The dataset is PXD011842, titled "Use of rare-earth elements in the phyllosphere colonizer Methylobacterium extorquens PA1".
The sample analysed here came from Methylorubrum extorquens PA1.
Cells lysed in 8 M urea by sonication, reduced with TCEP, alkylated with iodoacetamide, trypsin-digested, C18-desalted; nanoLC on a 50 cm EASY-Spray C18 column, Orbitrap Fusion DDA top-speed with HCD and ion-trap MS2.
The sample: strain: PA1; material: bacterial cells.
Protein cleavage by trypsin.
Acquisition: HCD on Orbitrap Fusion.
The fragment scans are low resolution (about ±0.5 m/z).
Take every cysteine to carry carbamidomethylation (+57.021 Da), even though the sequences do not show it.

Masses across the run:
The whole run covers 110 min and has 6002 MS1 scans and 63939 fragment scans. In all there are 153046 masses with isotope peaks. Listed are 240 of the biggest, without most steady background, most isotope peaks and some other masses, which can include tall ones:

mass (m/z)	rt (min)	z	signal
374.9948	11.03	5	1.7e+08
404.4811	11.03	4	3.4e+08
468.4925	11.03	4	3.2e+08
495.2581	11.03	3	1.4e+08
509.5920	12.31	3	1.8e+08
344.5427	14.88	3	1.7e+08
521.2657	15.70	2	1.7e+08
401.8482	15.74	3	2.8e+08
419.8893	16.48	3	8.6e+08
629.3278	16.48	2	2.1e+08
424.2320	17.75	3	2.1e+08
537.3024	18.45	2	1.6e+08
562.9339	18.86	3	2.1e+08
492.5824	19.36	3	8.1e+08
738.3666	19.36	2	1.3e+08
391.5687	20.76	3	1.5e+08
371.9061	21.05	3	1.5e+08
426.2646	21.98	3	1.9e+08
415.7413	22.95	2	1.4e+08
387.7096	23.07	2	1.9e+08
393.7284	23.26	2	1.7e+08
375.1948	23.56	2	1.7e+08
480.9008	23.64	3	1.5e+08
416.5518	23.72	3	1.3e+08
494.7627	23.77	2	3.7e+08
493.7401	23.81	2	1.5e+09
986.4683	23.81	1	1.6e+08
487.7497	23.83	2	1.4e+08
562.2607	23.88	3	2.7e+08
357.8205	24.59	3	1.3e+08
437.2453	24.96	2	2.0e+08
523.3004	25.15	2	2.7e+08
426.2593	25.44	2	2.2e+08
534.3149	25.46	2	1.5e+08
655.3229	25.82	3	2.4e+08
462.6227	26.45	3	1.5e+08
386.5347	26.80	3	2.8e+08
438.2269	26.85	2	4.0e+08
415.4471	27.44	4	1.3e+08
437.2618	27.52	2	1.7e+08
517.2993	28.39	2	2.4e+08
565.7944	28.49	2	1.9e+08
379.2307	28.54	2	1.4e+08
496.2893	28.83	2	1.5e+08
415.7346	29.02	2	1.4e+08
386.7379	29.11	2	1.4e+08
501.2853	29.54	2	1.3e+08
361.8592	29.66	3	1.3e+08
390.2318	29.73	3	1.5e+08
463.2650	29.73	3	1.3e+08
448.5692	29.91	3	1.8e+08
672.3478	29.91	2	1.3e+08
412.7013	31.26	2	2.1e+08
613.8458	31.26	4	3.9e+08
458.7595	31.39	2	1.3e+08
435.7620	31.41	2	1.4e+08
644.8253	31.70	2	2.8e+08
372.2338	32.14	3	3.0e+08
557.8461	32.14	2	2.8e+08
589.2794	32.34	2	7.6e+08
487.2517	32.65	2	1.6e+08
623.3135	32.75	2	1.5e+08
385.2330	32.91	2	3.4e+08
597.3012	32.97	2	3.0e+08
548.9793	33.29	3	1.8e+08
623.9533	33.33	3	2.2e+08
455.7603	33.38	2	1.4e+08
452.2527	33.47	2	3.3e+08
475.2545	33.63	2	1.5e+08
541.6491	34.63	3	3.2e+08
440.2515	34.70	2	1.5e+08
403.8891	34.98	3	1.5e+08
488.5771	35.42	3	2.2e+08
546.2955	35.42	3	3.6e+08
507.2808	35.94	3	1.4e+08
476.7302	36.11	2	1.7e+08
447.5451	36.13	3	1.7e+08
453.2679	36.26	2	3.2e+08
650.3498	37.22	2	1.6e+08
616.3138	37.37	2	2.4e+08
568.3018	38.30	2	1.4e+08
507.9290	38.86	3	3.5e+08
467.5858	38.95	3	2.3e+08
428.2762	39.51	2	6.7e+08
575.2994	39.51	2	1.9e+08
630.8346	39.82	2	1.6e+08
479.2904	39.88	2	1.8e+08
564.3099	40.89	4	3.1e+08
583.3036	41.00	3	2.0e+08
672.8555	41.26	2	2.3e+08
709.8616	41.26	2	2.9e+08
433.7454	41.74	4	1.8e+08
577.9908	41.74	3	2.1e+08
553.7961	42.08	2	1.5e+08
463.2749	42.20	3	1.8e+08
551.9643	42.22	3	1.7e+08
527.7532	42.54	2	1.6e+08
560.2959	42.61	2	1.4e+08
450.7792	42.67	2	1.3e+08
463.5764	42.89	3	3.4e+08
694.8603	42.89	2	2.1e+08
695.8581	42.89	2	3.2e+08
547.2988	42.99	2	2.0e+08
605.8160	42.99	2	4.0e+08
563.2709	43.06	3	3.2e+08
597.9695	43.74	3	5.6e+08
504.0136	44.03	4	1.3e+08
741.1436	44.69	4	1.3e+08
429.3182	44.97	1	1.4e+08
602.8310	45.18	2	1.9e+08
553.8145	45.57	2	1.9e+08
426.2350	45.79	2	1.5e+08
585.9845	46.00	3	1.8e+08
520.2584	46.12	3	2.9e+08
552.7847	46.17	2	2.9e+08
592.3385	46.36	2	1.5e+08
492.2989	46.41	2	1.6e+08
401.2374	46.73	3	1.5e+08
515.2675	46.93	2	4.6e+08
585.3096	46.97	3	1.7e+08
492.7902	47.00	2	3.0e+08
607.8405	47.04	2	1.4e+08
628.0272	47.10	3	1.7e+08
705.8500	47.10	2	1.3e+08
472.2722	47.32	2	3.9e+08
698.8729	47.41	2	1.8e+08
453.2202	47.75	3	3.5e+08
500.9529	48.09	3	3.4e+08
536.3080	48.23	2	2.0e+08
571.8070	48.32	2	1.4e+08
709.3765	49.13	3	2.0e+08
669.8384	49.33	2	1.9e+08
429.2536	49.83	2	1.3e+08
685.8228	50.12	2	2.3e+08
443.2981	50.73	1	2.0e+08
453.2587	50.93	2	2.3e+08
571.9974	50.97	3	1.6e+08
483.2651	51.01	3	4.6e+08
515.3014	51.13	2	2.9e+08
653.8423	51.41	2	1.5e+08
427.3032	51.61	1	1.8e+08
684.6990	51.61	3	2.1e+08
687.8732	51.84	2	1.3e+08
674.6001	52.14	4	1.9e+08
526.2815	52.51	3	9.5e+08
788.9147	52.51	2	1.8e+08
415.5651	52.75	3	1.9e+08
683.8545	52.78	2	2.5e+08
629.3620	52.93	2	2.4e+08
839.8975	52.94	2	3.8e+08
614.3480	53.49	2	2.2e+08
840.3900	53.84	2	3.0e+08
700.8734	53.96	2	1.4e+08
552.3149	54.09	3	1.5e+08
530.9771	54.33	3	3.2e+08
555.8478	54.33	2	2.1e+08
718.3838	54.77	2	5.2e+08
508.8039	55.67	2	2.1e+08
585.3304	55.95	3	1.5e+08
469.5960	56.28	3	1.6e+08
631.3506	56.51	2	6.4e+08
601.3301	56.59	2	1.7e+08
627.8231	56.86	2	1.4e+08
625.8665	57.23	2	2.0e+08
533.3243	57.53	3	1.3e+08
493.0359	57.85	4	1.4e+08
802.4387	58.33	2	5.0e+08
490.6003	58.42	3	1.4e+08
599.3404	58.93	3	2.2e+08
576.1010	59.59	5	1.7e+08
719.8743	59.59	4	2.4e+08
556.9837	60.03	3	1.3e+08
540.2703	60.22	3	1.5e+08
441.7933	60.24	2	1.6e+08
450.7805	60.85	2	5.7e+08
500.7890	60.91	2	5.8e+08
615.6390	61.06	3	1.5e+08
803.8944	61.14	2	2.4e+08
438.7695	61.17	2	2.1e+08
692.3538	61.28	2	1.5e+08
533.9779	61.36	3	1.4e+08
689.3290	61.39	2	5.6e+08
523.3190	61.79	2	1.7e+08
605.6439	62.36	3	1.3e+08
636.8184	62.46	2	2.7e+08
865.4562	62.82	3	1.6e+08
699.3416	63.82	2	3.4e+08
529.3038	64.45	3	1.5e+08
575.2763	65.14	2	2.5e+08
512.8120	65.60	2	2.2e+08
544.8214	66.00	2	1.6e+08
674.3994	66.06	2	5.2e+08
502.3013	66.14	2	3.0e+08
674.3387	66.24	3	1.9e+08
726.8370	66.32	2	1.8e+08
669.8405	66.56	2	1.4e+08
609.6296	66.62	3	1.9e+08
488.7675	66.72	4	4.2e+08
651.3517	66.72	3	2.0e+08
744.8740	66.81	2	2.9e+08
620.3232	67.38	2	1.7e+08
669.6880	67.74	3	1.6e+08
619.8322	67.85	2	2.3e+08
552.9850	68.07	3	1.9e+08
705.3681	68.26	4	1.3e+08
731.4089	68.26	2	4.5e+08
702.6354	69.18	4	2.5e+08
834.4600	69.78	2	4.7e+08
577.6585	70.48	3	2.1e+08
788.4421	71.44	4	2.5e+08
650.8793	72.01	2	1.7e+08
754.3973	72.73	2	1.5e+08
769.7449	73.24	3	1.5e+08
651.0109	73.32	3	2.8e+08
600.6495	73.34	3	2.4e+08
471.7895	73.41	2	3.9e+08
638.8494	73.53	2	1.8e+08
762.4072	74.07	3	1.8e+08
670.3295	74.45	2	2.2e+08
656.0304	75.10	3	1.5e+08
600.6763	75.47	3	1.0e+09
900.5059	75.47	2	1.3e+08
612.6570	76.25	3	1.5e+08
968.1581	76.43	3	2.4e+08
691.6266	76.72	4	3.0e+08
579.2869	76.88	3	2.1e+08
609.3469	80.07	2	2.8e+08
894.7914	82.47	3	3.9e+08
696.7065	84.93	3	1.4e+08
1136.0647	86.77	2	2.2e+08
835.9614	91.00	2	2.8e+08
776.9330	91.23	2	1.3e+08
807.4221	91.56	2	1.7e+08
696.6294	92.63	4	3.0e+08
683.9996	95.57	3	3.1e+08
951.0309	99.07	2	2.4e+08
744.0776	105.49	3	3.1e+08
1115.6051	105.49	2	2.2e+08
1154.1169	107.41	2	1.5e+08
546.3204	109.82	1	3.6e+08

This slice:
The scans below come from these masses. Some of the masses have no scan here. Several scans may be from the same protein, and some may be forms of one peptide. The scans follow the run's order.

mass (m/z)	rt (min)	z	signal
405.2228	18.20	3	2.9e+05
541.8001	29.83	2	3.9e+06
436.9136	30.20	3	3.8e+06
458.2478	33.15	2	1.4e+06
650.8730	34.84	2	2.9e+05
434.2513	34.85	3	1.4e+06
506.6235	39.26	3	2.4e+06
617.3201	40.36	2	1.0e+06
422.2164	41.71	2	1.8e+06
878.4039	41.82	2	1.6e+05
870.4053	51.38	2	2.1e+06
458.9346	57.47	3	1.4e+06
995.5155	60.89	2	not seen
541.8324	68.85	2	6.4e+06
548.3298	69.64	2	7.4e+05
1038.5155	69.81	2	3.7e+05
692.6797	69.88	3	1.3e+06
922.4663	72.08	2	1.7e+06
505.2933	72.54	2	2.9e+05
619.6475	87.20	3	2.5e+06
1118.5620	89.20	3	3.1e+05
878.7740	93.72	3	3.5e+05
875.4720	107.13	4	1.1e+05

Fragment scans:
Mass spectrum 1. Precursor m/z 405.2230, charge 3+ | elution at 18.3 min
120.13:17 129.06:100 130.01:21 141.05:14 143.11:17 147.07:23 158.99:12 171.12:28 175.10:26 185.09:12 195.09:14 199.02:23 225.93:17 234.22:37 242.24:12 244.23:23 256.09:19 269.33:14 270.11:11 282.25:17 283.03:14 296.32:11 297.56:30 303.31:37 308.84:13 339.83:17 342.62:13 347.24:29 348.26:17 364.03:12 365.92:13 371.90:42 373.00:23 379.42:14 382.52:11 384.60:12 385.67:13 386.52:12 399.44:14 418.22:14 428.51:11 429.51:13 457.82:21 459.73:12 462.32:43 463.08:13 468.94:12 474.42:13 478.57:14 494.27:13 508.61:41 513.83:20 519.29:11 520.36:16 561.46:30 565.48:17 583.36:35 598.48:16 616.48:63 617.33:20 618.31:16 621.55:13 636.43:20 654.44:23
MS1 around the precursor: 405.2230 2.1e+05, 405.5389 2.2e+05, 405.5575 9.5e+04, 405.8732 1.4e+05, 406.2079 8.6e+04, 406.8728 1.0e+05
Sequences that fit:
1) TPTGLKPTDAGR	secure, 99%
Source protein: HTH-type transcriptional regulator CbbR (TK0001_5212, A0A2N9AWX1, Methylorubrum extorquens)
Peak labels:
175.10 → y1
303.31 → y3
418.22 → y4
519.29 → y5
616.48 → y6
308.84 → y6²⁺
429.51 → y8²⁺
457.82 → y9²⁺
508.61 → y10²⁺
371.90 → y11³⁺
199.02 → b2
598.48 → b6
520.36 → b11²⁺
171.12 → a2
617.33 → y6+i

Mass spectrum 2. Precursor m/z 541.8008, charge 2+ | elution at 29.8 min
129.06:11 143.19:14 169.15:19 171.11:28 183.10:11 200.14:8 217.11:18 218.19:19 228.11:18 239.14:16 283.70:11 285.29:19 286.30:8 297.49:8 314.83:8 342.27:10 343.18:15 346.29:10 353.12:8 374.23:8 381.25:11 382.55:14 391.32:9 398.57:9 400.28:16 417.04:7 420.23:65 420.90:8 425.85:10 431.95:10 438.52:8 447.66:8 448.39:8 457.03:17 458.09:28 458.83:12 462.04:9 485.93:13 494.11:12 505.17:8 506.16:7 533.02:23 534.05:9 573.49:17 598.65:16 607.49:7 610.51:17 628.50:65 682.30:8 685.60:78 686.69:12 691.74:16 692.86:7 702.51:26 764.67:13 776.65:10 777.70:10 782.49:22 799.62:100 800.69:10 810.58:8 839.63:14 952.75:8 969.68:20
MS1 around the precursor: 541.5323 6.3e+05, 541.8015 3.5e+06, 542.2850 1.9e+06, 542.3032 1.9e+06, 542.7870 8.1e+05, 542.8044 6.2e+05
Sequences that fit:
1) LGINGPNAGAAK	secure, 99%
Source protein: Zinc metalloprotease (rseP, A0A1P8QV53, Methylorubrum extorquens)
Peak labels:
218.19 → y2
346.29 → y4
628.50 → y7
314.83 → y7²⁺
685.60 → y8
799.62 → y9
457.03 → y10²⁺
969.68 → y11
171.11 → b2
398.57 → b4
200.14 → y2-H2O
782.49 → y9-NH3
952.75 → y11-NH3
381.25 → b4-NH3
438.52 → b5-NH3
776.65 → b9-H2O
143.19 → a2
400.28 → y5-NH3 or y9²⁺
533.02 → parent-H2O²⁺
686.69 → y8+i
800.69 → y9+i

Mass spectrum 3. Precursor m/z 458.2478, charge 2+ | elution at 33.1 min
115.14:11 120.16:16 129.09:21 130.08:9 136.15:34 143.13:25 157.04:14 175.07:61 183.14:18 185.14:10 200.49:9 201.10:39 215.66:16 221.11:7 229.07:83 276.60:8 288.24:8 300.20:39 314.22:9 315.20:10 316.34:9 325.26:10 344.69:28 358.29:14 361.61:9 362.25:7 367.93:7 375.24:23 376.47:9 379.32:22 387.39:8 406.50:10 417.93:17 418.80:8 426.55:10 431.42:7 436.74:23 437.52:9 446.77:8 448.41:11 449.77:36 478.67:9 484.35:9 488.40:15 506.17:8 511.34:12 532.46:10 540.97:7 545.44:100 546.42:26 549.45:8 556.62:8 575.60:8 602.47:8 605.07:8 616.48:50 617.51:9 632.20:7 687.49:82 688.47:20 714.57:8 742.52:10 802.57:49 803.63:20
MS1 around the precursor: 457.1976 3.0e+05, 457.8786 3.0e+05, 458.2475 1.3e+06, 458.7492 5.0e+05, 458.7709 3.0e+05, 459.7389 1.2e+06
Sequences that fit:
1) IDAAGIAER	secure, 99%
Source protein: N-formylglutamate amidohydrolase (KEC54_15445, A0AAX3W927, Methylorubrum extorquens)
Peak labels:
175.07 → y1
375.24 → y3
488.40 → y4
545.44 → y5
616.48 → y6
687.49 → y7
802.57 → y8
229.07 → b2
300.20 → b3
358.29 → y3-NH3
201.10 → a2
546.42 → y5+i
617.51 → y6+i
688.47 → y7+i
803.63 → y8+i

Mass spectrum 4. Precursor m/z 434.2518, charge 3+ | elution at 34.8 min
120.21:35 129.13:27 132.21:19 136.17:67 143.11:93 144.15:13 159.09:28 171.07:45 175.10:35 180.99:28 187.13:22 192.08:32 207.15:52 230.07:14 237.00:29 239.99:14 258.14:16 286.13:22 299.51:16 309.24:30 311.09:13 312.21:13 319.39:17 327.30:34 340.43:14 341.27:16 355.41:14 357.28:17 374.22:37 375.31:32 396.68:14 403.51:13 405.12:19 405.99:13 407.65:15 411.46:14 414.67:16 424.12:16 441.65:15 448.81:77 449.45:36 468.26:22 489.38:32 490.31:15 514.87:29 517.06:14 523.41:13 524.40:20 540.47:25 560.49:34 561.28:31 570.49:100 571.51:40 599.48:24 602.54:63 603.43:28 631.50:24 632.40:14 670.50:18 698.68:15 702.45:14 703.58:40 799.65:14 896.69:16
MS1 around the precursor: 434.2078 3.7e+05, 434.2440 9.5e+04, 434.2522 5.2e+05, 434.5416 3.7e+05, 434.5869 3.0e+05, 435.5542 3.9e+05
Sequences that fit:
1) AVSFPTQPVAKR	secure, 99%
Source protein: Zinc metalloprotease (rseP, A0A1P8QV53, Methylorubrum extorquens)
Peak labels:
175.10 → y1
374.22 → y3
570.49 → y5
448.81 → y8²⁺
171.07 → b2
258.14 → b3
405.12 → b4
414.67 → b8²⁺
143.11 → a2
230.07 → a3
286.13 → y2-NH3 or y5²⁺
357.28 → b7-H2O²⁺ or y3-NH3
120.21 → imm F
571.51 → y5+i

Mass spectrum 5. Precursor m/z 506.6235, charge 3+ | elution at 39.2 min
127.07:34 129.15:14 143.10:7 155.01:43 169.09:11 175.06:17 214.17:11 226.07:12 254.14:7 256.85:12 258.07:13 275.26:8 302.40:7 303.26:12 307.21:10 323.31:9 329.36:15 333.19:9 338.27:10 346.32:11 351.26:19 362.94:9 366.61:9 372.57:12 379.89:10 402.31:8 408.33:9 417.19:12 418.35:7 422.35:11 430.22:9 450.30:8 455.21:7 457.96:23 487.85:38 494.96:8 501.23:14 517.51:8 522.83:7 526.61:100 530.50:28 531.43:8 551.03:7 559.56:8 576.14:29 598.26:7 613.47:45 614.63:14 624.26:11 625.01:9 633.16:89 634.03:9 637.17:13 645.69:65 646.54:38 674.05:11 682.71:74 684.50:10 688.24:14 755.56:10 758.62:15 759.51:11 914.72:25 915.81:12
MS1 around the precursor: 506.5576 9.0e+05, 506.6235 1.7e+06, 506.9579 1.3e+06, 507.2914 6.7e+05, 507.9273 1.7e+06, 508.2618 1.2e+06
Sequences that fit:
1) GPVNVHGVLDQVKR	secure, 99%
Source protein: histidine kinase (KEC54_15790, A0AAX3W9I7, Methylorubrum extorquens)
Peak labels:
303.26 → y2
402.31 → y3
530.50 → y4
645.69 → y5
758.62 → y6
379.89 → y6²⁺
914.72 → y8
457.96 → y8²⁺
526.61 → y9²⁺
576.14 → y10²⁺
633.16 → y11²⁺
682.71 → y12²⁺
487.85 → y13³⁺
155.01 → b2
254.14 → b3
494.96 → b10²⁺
517.51 → y9-H2O²⁺
450.30 → b5-NH3
127.07 → a2
531.43 → y4+i
915.81 → y8+i

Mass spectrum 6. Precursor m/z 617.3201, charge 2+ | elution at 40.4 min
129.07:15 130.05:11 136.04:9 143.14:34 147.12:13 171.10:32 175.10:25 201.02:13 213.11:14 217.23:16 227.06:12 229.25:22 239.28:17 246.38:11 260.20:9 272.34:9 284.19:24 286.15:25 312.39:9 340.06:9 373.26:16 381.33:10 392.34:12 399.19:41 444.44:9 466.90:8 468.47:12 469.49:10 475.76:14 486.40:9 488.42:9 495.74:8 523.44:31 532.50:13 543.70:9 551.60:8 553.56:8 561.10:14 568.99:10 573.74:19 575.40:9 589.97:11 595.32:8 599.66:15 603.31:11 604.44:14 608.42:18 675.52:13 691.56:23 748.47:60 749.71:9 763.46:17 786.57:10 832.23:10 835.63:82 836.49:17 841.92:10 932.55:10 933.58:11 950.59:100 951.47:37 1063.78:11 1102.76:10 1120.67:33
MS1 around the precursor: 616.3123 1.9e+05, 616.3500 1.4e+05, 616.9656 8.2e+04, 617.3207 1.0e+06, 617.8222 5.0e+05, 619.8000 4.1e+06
Sequences that fit:
1) LGIDSGSNETLK	secure, 99%
Source protein: HTH-type transcriptional regulator CbbR (TK0001_5212, A0A2N9AWX1, Methylorubrum extorquens)
Peak labels:
147.12 → y1
260.20 → y2
604.44 → y5
691.56 → y6
748.47 → y7
835.63 → y8
950.59 → y9
1063.78 → y10
532.50 → y10²⁺
1120.67 → y11
561.10 → y11²⁺
171.10 → b2
284.19 → b3
399.19 → b4
486.40 → b5
932.55 → y9-H2O
523.44 → y10-H2O²⁺
381.33 → b4-H2O
468.47 → b5-H2O
143.14 → a2
608.42 → parent-H2O²⁺
836.49 → y8+i
951.47 → y9+i

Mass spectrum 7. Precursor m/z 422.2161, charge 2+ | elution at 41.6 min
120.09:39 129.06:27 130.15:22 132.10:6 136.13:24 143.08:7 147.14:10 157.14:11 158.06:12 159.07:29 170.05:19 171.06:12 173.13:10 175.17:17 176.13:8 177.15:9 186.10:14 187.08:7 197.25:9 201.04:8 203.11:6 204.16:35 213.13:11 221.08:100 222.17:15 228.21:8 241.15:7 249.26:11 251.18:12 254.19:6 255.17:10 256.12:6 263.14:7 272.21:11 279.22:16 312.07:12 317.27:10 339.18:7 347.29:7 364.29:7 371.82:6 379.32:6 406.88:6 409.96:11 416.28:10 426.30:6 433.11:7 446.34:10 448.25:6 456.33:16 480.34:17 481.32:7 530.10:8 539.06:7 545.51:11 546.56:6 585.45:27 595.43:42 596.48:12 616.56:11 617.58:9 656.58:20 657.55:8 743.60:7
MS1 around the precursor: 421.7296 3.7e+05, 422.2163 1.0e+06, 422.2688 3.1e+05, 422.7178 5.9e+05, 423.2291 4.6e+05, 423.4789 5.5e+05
Sequences that fit:
1) TFDYIGK	secure, 99%
Source protein: Zinc metalloprotease (rseP, A0A1P8QV53, Methylorubrum extorquens)
Peak labels:
147.14 → y1
204.16 → y2
317.27 → y3
480.34 → y4
595.43 → y5
371.82 → y6²⁺
249.26 → b2
364.29 → b3
129.06 → y1-H2O
186.10 → y2-H2O
221.08 → a2
120.09 → imm F
136.13 → imm Y
481.32 → y4+i
596.48 → y5+i

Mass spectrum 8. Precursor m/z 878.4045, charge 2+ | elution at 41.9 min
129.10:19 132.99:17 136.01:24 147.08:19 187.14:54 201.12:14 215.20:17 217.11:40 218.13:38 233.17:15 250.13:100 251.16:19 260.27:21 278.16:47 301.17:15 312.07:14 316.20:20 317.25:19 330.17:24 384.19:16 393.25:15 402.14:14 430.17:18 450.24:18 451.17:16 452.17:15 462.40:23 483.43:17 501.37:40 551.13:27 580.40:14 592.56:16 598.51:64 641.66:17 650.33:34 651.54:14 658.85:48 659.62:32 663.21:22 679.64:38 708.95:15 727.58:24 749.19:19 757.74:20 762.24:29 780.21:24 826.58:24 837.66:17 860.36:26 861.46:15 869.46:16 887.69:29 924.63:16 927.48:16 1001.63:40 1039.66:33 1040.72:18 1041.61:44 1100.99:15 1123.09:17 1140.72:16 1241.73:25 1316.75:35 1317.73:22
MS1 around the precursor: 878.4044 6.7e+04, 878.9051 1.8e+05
Sequences that fit:
1) TIDGQTVNTFNDM[+15.9949]QR	secure, 99%
Source protein: Zinc metalloprotease (rseP, A0A1P8QV53, Methylorubrum extorquens)
Peak labels:
450.24 → y3
679.64 → y5
826.58 → y6
927.48 → y7
1041.61 → y8
1140.72 → y9
1241.73 → y10
215.20 → b2
330.17 → b3
598.51 → b6-H2O
187.14 → a2
869.46 → parent-H2O²⁺

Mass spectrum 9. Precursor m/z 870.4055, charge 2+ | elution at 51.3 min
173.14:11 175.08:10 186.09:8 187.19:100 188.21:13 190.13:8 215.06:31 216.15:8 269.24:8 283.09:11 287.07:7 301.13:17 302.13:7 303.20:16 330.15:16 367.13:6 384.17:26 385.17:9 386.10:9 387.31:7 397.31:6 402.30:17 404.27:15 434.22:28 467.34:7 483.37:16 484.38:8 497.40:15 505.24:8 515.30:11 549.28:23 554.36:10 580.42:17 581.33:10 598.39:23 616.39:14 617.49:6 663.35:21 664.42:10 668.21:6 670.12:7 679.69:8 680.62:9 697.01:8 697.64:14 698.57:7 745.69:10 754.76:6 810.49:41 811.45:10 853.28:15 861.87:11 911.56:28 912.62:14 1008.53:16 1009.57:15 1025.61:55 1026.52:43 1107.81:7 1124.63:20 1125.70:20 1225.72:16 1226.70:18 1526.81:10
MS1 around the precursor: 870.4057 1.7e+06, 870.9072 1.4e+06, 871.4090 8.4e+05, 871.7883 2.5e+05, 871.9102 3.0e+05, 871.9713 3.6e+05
Compared with scan 8, the neutral mass is about 16.00 Da lighter. Recurring here: scan 8's b2 and b3. Shifted by that mass: that scan's y3 to 434.22, y5 to 663.35, y6 to 810.49, y7 to 911.56, y8 to 1025.61.
Sequences that fit:
1) TIDGQTVNTFNDMQR	secure, 99%
Source protein: Zinc metalloprotease (rseP, A0A1P8QV53, Methylorubrum extorquens)
Peak labels:
175.08 → y1
303.20 → y2
434.22 → y3
549.28 → y4
663.35 → y5
810.49 → y6
911.56 → y7
1025.61 → y8
1124.63 → y9
1225.72 → y10
215.06 → b2
330.15 → b3
515.30 → b5
616.39 → b6
1008.53 → y8-NH3
697.01 → y12-H2O²⁺
497.40 → b5-H2O
598.39 → b6-H2O
187.19 → a2
617.49 → b6+i
664.42 → y5+i
912.62 → y7+i
1026.52 → y8+i

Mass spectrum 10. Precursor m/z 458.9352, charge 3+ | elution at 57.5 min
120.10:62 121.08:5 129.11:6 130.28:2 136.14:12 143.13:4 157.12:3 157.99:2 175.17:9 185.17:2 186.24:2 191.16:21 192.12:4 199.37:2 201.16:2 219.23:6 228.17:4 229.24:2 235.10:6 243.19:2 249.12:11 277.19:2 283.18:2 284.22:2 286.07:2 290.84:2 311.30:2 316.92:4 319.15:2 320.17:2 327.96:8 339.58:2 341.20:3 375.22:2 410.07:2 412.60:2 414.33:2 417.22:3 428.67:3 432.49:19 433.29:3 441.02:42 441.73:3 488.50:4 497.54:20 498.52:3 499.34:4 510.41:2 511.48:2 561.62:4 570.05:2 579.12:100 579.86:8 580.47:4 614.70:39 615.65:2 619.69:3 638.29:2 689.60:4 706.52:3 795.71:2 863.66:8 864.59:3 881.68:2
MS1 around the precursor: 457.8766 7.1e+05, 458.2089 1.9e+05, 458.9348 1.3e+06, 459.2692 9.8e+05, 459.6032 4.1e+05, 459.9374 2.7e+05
Sequences that fit:
1) FAYIPERPILR	secure, 99%
Source protein: Putative ABC transporter, fused ATPase and permease domains (TK0001_0460, A0A2N9AIN0, Methylorubrum extorquens)
Peak labels:
175.17 → y1
327.96 → y5²⁺
441.02 → y7²⁺
497.54 → y8²⁺
579.12 → y9²⁺
614.70 → y10²⁺
219.23 → b2
157.12 → y1-H2O
191.16 → a2
120.10 → imm F
136.14 → imm Y

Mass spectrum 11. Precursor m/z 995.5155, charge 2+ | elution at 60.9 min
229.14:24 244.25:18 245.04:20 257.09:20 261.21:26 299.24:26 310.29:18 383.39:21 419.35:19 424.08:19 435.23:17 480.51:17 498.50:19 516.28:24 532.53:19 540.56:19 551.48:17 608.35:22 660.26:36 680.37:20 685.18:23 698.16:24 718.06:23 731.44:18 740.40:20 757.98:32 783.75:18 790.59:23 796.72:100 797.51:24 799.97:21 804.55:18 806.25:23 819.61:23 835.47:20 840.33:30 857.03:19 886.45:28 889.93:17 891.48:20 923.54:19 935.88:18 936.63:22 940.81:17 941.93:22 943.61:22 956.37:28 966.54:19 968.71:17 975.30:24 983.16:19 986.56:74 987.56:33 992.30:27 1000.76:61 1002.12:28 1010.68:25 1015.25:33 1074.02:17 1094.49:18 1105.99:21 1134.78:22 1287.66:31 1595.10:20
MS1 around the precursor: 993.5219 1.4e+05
Sequences that fit: unidentified

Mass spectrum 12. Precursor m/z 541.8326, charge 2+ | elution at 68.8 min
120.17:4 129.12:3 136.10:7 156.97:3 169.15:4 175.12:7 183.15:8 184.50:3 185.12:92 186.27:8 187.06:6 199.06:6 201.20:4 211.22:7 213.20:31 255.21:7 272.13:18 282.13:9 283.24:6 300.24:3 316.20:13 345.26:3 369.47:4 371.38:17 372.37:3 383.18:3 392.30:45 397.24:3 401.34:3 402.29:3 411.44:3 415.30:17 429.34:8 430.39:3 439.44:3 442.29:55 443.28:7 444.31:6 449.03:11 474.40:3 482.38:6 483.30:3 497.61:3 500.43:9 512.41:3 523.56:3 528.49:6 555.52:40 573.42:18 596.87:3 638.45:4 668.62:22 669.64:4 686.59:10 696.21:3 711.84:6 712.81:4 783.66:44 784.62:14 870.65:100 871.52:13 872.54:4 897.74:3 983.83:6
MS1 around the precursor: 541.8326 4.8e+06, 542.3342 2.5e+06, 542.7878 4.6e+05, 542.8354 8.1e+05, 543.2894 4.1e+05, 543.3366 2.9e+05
Sequences that fit:
1) VSLPIEVAVR	secure, 99%
Source protein: histidine kinase (KEC54_15790, A0AAX3W9I7, Methylorubrum extorquens)
Peak labels:
175.12 → y1
345.26 → y3
573.42 → y5
686.59 → y6
783.66 → y7
392.30 → y7²⁺
449.03 → y8²⁺
983.83 → y9
300.24 → b3
397.24 → b4
668.62 → y6-H2O
169.15 → b2-H2O
282.13 → b3-H2O
272.13 → a3
369.47 → a4
784.62 → y7+i

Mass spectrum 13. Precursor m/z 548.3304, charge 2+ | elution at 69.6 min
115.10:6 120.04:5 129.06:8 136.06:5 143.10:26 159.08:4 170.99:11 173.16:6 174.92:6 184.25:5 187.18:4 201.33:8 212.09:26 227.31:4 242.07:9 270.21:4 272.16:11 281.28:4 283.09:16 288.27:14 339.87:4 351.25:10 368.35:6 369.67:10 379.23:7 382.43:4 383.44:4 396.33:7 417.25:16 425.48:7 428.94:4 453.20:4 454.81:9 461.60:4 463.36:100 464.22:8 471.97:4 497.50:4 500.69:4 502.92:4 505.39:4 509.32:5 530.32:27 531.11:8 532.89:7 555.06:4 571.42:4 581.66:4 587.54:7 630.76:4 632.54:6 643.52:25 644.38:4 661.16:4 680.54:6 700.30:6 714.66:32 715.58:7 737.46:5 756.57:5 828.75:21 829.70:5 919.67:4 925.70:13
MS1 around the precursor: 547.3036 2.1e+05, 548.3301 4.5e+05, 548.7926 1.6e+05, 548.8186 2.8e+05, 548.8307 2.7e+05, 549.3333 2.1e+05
Sequences that fit:
1) GLPNALIEIR	secure, 99%
Source protein: N-formylglutamate amidohydrolase (KEC54_15445, A0AAX3W927, Methylorubrum extorquens)
Peak labels:
288.27 → y2
417.25 → y3
530.32 → y4
643.52 → y5
714.66 → y6
828.75 → y7
925.70 → y8
463.36 → y8²⁺
170.99 → b2
382.43 → b4
453.20 → b5
270.21 → y2-H2O
143.10 → a2
644.38 → y5+i
715.58 → y6+i
829.70 → y7+i

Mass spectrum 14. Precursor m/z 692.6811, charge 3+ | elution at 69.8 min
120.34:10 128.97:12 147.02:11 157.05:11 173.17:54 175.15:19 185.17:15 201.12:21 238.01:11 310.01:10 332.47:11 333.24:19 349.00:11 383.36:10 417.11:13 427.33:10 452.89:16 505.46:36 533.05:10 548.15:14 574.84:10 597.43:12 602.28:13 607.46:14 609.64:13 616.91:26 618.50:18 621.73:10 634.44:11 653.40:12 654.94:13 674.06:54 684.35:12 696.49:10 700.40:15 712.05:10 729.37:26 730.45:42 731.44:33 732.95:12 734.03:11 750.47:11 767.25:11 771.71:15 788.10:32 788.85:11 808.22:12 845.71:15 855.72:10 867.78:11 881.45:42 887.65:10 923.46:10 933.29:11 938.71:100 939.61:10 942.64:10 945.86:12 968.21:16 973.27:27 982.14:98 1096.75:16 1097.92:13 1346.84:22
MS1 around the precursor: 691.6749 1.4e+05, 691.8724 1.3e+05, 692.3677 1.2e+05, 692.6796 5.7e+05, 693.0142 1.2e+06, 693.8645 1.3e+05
Sequences that fit:
1) LSDGEDLSYDHLILATGTR	secure, 99%
Source protein: HTH-type transcriptional regulator CbbR (TK0001_5212, A0A2N9AWX1, Methylorubrum extorquens)
Peak labels:
175.15 → y1
333.24 → y3
505.46 → y5
618.50 → y6
310.01 → y6²⁺
1096.75 → y10
1346.84 → y12
674.06 → y12²⁺
788.10 → y14²⁺
938.71 → y17²⁺
982.14 → y18²⁺
201.12 → b2
616.91 → b11²⁺
942.64 → b18-H2O²⁺
173.17 → a2
730.45 → b7 or y13²⁺
1097.92 → y10+i

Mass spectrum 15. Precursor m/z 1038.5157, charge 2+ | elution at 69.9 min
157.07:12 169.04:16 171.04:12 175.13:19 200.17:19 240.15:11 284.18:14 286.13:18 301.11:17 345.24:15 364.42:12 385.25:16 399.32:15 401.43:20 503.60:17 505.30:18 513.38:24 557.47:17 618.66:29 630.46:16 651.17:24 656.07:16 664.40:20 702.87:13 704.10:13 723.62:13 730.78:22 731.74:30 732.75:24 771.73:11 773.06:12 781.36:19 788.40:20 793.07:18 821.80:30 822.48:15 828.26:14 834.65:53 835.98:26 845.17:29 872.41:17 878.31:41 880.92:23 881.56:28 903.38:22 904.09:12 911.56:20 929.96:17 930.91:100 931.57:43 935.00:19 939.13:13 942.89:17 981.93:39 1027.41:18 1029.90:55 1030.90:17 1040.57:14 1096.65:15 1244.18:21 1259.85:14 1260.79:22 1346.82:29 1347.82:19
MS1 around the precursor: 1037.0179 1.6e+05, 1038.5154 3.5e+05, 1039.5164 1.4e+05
The same neutral mass as scan 14, at another charge and at about the same time. Shared peaks include that scan's y1, y5, y6, y10, y12 and y14²⁺.
Sequences that fit:
1) LSDGEDLSYDHLILATGTR	secure, 99%
Source protein: HTH-type transcriptional regulator CbbR (TK0001_5212, A0A2N9AWX1, Methylorubrum extorquens)
Peak labels:
175.13 → y1
505.30 → y5
618.66 → y6
731.74 → y7
981.93 → y9
1096.65 → y10
1259.85 → y11
1346.82 → y12
788.40 → y14²⁺
730.78 → b7 or y13²⁺
1029.90 → parent-H2O²⁺
1347.82 → y12+i

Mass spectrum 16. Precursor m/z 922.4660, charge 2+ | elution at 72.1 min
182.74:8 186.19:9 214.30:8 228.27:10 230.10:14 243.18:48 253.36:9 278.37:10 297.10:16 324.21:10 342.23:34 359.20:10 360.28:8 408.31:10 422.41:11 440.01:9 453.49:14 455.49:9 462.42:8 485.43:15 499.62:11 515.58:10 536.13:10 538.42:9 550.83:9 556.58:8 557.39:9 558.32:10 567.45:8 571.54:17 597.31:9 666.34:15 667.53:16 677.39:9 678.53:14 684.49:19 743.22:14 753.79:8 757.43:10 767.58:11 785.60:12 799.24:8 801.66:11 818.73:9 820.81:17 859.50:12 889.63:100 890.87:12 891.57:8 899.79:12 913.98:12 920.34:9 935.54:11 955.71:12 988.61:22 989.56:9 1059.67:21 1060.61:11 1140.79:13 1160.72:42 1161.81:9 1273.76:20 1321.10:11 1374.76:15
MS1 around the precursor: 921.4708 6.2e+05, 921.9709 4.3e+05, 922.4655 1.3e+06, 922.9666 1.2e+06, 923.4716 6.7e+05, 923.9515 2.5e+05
Sequences that fit:
1) GGQVQTLTAVPDMIEER	secure, 99%
Source protein: Zinc metalloprotease (rseP, A0A1P8QV53, Methylorubrum extorquens)
Peak labels:
677.39 → y5
889.63 → y7
988.61 → y8
1059.67 → y9
1160.72 → y10
1273.76 → y11
1374.76 → y12
801.66 → y14²⁺
243.18 → b3
342.23 → b4
571.54 → b6
684.49 → b7
785.60 → b8
955.71 → b10
324.21 → b4-H2O
453.49 → b5-NH3
667.53 → b7-NH3
767.58 → b8-H2O
989.56 → y8+i
1060.61 → y9+i
1161.81 → y10+i

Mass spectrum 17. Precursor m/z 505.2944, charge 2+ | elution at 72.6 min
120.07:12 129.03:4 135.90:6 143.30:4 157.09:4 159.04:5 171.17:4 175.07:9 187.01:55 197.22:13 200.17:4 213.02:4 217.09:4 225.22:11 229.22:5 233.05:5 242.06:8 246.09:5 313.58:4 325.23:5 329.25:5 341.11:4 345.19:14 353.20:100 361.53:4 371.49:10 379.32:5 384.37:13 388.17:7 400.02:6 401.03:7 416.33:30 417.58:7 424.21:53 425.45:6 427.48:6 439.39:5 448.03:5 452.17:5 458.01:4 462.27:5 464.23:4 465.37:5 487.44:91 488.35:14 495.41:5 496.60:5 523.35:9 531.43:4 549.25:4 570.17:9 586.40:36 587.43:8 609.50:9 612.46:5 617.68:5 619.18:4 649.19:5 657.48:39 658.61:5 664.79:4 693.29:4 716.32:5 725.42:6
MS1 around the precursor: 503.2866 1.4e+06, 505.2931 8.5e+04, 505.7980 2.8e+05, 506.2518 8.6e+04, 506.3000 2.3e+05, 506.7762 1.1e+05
Sequences that fit:
1) [-17.0265]-QLQAVAAVAR	secure, 99%
Source protein: HTH-type transcriptional regulator CbbR (TK0001_5212, A0A2N9AWX1, Methylorubrum extorquens)
Peak labels:
175.07 → y1
345.19 → y3
416.33 → y4
487.44 → y5
586.40 → y6
657.48 → y7
225.22 → b2
353.20 → b3
424.21 → b4
523.35 → b5
229.22 → y2-NH3
197.22 → a2
325.23 → a3
488.35 → y5+i
587.43 → y6+i
658.61 → y7+i

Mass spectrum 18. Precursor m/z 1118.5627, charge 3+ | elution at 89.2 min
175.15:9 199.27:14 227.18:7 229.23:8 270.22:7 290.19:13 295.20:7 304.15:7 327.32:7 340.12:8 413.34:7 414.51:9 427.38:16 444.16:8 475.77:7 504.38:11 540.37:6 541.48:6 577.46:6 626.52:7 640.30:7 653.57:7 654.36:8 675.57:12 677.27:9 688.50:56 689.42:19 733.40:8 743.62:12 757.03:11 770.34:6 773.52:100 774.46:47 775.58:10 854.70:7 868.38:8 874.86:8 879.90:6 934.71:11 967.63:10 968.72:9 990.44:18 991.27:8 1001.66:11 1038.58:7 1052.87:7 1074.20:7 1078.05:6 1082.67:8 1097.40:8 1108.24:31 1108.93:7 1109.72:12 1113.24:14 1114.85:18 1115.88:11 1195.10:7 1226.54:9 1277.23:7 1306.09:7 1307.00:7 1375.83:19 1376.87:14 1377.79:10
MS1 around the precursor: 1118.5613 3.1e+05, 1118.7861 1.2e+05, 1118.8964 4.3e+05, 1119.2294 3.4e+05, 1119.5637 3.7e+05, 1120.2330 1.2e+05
Sequences that fit:
1) LLIEALKADPAGLCVGDNQPYDGGLPGDTIDR	secure, 99%
Source protein: N-formylglutamate amidohydrolase (KEC54_15445, A0AAX3W927, Methylorubrum extorquens)
Peak labels:
175.15 → y1
290.19 → y2
504.38 → y4
773.52 → y7
444.16 → y8²⁺
1375.83 → y13
688.50 → y13²⁺
227.18 → b2
540.37 → b5
653.57 → b6
967.63 → b9
1306.09 → b13
733.40 → b14²⁺
990.44 → b19²⁺
1038.58 → b20²⁺
199.27 → a2
774.46 → y7+i
1307.00 → b13+i
1376.87 → y13+i

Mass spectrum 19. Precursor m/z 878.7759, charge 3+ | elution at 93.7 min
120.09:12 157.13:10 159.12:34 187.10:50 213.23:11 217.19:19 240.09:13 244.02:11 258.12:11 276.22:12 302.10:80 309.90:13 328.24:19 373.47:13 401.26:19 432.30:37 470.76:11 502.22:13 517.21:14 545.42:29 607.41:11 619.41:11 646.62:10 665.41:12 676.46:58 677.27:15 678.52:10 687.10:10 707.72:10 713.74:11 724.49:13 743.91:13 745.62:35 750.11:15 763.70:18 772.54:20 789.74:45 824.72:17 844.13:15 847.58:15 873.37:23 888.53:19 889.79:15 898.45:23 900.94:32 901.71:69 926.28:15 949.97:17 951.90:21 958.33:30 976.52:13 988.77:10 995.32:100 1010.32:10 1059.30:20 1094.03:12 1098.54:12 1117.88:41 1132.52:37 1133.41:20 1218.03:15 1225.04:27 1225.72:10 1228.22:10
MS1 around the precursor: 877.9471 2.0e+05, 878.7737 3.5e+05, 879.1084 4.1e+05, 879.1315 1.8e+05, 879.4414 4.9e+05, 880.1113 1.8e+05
Sequences that fit:
1) SVDVFATPLRDEDDSVVLMLQER	secure, 99%
Source protein: histidine kinase (KEC54_15790, A0AAX3W9I7, Methylorubrum extorquens)
Peak labels:
432.30 → y3
545.42 → y4
676.46 → y5
789.74 → y6
888.53 → y7
958.33 → y16²⁺
1117.88 → y19²⁺
745.62 → y19³⁺
1225.04 → y21²⁺
187.10 → b2
302.10 → b3
401.26 → b4
619.41 → b6
824.72 → b15²⁺
157.13 → y1-H2O
159.12 → a2
120.09 → imm F
677.27 → y5+i

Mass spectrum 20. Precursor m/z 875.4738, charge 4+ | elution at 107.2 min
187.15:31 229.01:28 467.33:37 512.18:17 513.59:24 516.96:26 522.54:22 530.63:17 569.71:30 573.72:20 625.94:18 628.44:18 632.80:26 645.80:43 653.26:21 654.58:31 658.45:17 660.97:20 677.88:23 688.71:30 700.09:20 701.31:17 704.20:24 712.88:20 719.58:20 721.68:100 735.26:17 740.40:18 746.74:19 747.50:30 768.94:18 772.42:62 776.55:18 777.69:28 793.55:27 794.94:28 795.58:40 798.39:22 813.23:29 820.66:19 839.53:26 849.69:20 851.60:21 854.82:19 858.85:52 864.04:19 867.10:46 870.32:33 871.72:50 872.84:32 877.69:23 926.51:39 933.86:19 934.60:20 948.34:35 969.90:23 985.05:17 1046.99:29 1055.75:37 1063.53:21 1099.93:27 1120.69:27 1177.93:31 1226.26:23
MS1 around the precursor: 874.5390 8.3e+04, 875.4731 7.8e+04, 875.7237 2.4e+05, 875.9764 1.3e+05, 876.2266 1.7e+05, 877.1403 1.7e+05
Sequences that fit: unassigned

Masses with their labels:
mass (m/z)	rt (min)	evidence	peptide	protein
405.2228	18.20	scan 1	TPTGLKPTDAGR	HTH-type transcriptional regulator CbbR (A0A2N9AWX1)
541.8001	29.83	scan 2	LGINGPNAGAAK	rseP
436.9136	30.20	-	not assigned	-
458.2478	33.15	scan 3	IDAAGIAER	N-formylglutamate amidohydrolase (A0AAX3W927)
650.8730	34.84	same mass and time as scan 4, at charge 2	AVSFPTQPVAKR	rseP
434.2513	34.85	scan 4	AVSFPTQPVAKR	rseP
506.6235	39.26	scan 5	GPVNVHGVLDQVKR	histidine kinase (A0AAX3W9I7)
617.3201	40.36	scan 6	LGIDSGSNETLK	HTH-type transcriptional regulator CbbR (A0A2N9AWX1)
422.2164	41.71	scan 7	TFDYIGK	rseP
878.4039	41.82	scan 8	TIDGQTVNTFNDM[+15.9949]QR	rseP
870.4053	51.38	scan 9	TIDGQTVNTFNDMQR	rseP
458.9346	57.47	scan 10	FAYIPERPILR	Putative ABC transporter, fused ATPase and permease domains (A0A2N9AIN0)
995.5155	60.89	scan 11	not assigned	-
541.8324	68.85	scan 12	VSLPIEVAVR	histidine kinase (A0AAX3W9I7)
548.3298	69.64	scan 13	GLPNALIEIR	N-formylglutamate amidohydrolase (A0AAX3W927)
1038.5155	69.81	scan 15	LSDGEDLSYDHLILATGTR	HTH-type transcriptional regulator CbbR (A0A2N9AWX1)
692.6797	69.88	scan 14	LSDGEDLSYDHLILATGTR	HTH-type transcriptional regulator CbbR (A0A2N9AWX1)
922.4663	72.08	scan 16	GGQVQTLTAVPDMIEER	rseP
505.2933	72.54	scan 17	[-17.0265]-QLQAVAAVAR	HTH-type transcriptional regulator CbbR (A0A2N9AWX1)
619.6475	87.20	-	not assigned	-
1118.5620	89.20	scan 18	LLIEALKADPAGLCVGDNQPYDGGLPGDTIDR	N-formylglutamate amidohydrolase (A0AAX3W927)
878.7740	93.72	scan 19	SVDVFATPLRDEDDSVVLMLQER	histidine kinase (A0AAX3W9I7)
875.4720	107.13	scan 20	not assigned	-

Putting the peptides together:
- Scans 1, 6, 14, 15 and 17: 4 peptides of HTH-type transcriptional regulator CbbR (TK0001_5212, A0A2N9AWX1, Methylorubrum extorquens). These scans cover residues 8-17, 54-65, 220-231 and 425-443 of its 463 residues.
- Scans 2, 4, 7, 8, 9 and 16: 5 peptides of Zinc metalloprotease (rseP, A0A1P8QV53, Methylorubrum extorquens). These scans cover residues 106-117, 174-188, 205-221, 232-243 and 267-273 of its 386 residues.
- Scans 3, 13 and 18: 3 peptides of N-formylglutamate amidohydrolase (KEC54_15445, A0AAX3W927, Methylorubrum extorquens). These scans cover residues 114-122, 182-213 and 219-228 of its 257 residues.
- Scans 5, 12 and 19: 3 peptides of histidine kinase (KEC54_15790, A0AAX3W9I7, Methylorubrum extorquens). These scans cover residues 99-121, 206-219 and 294-303 of its 377 residues.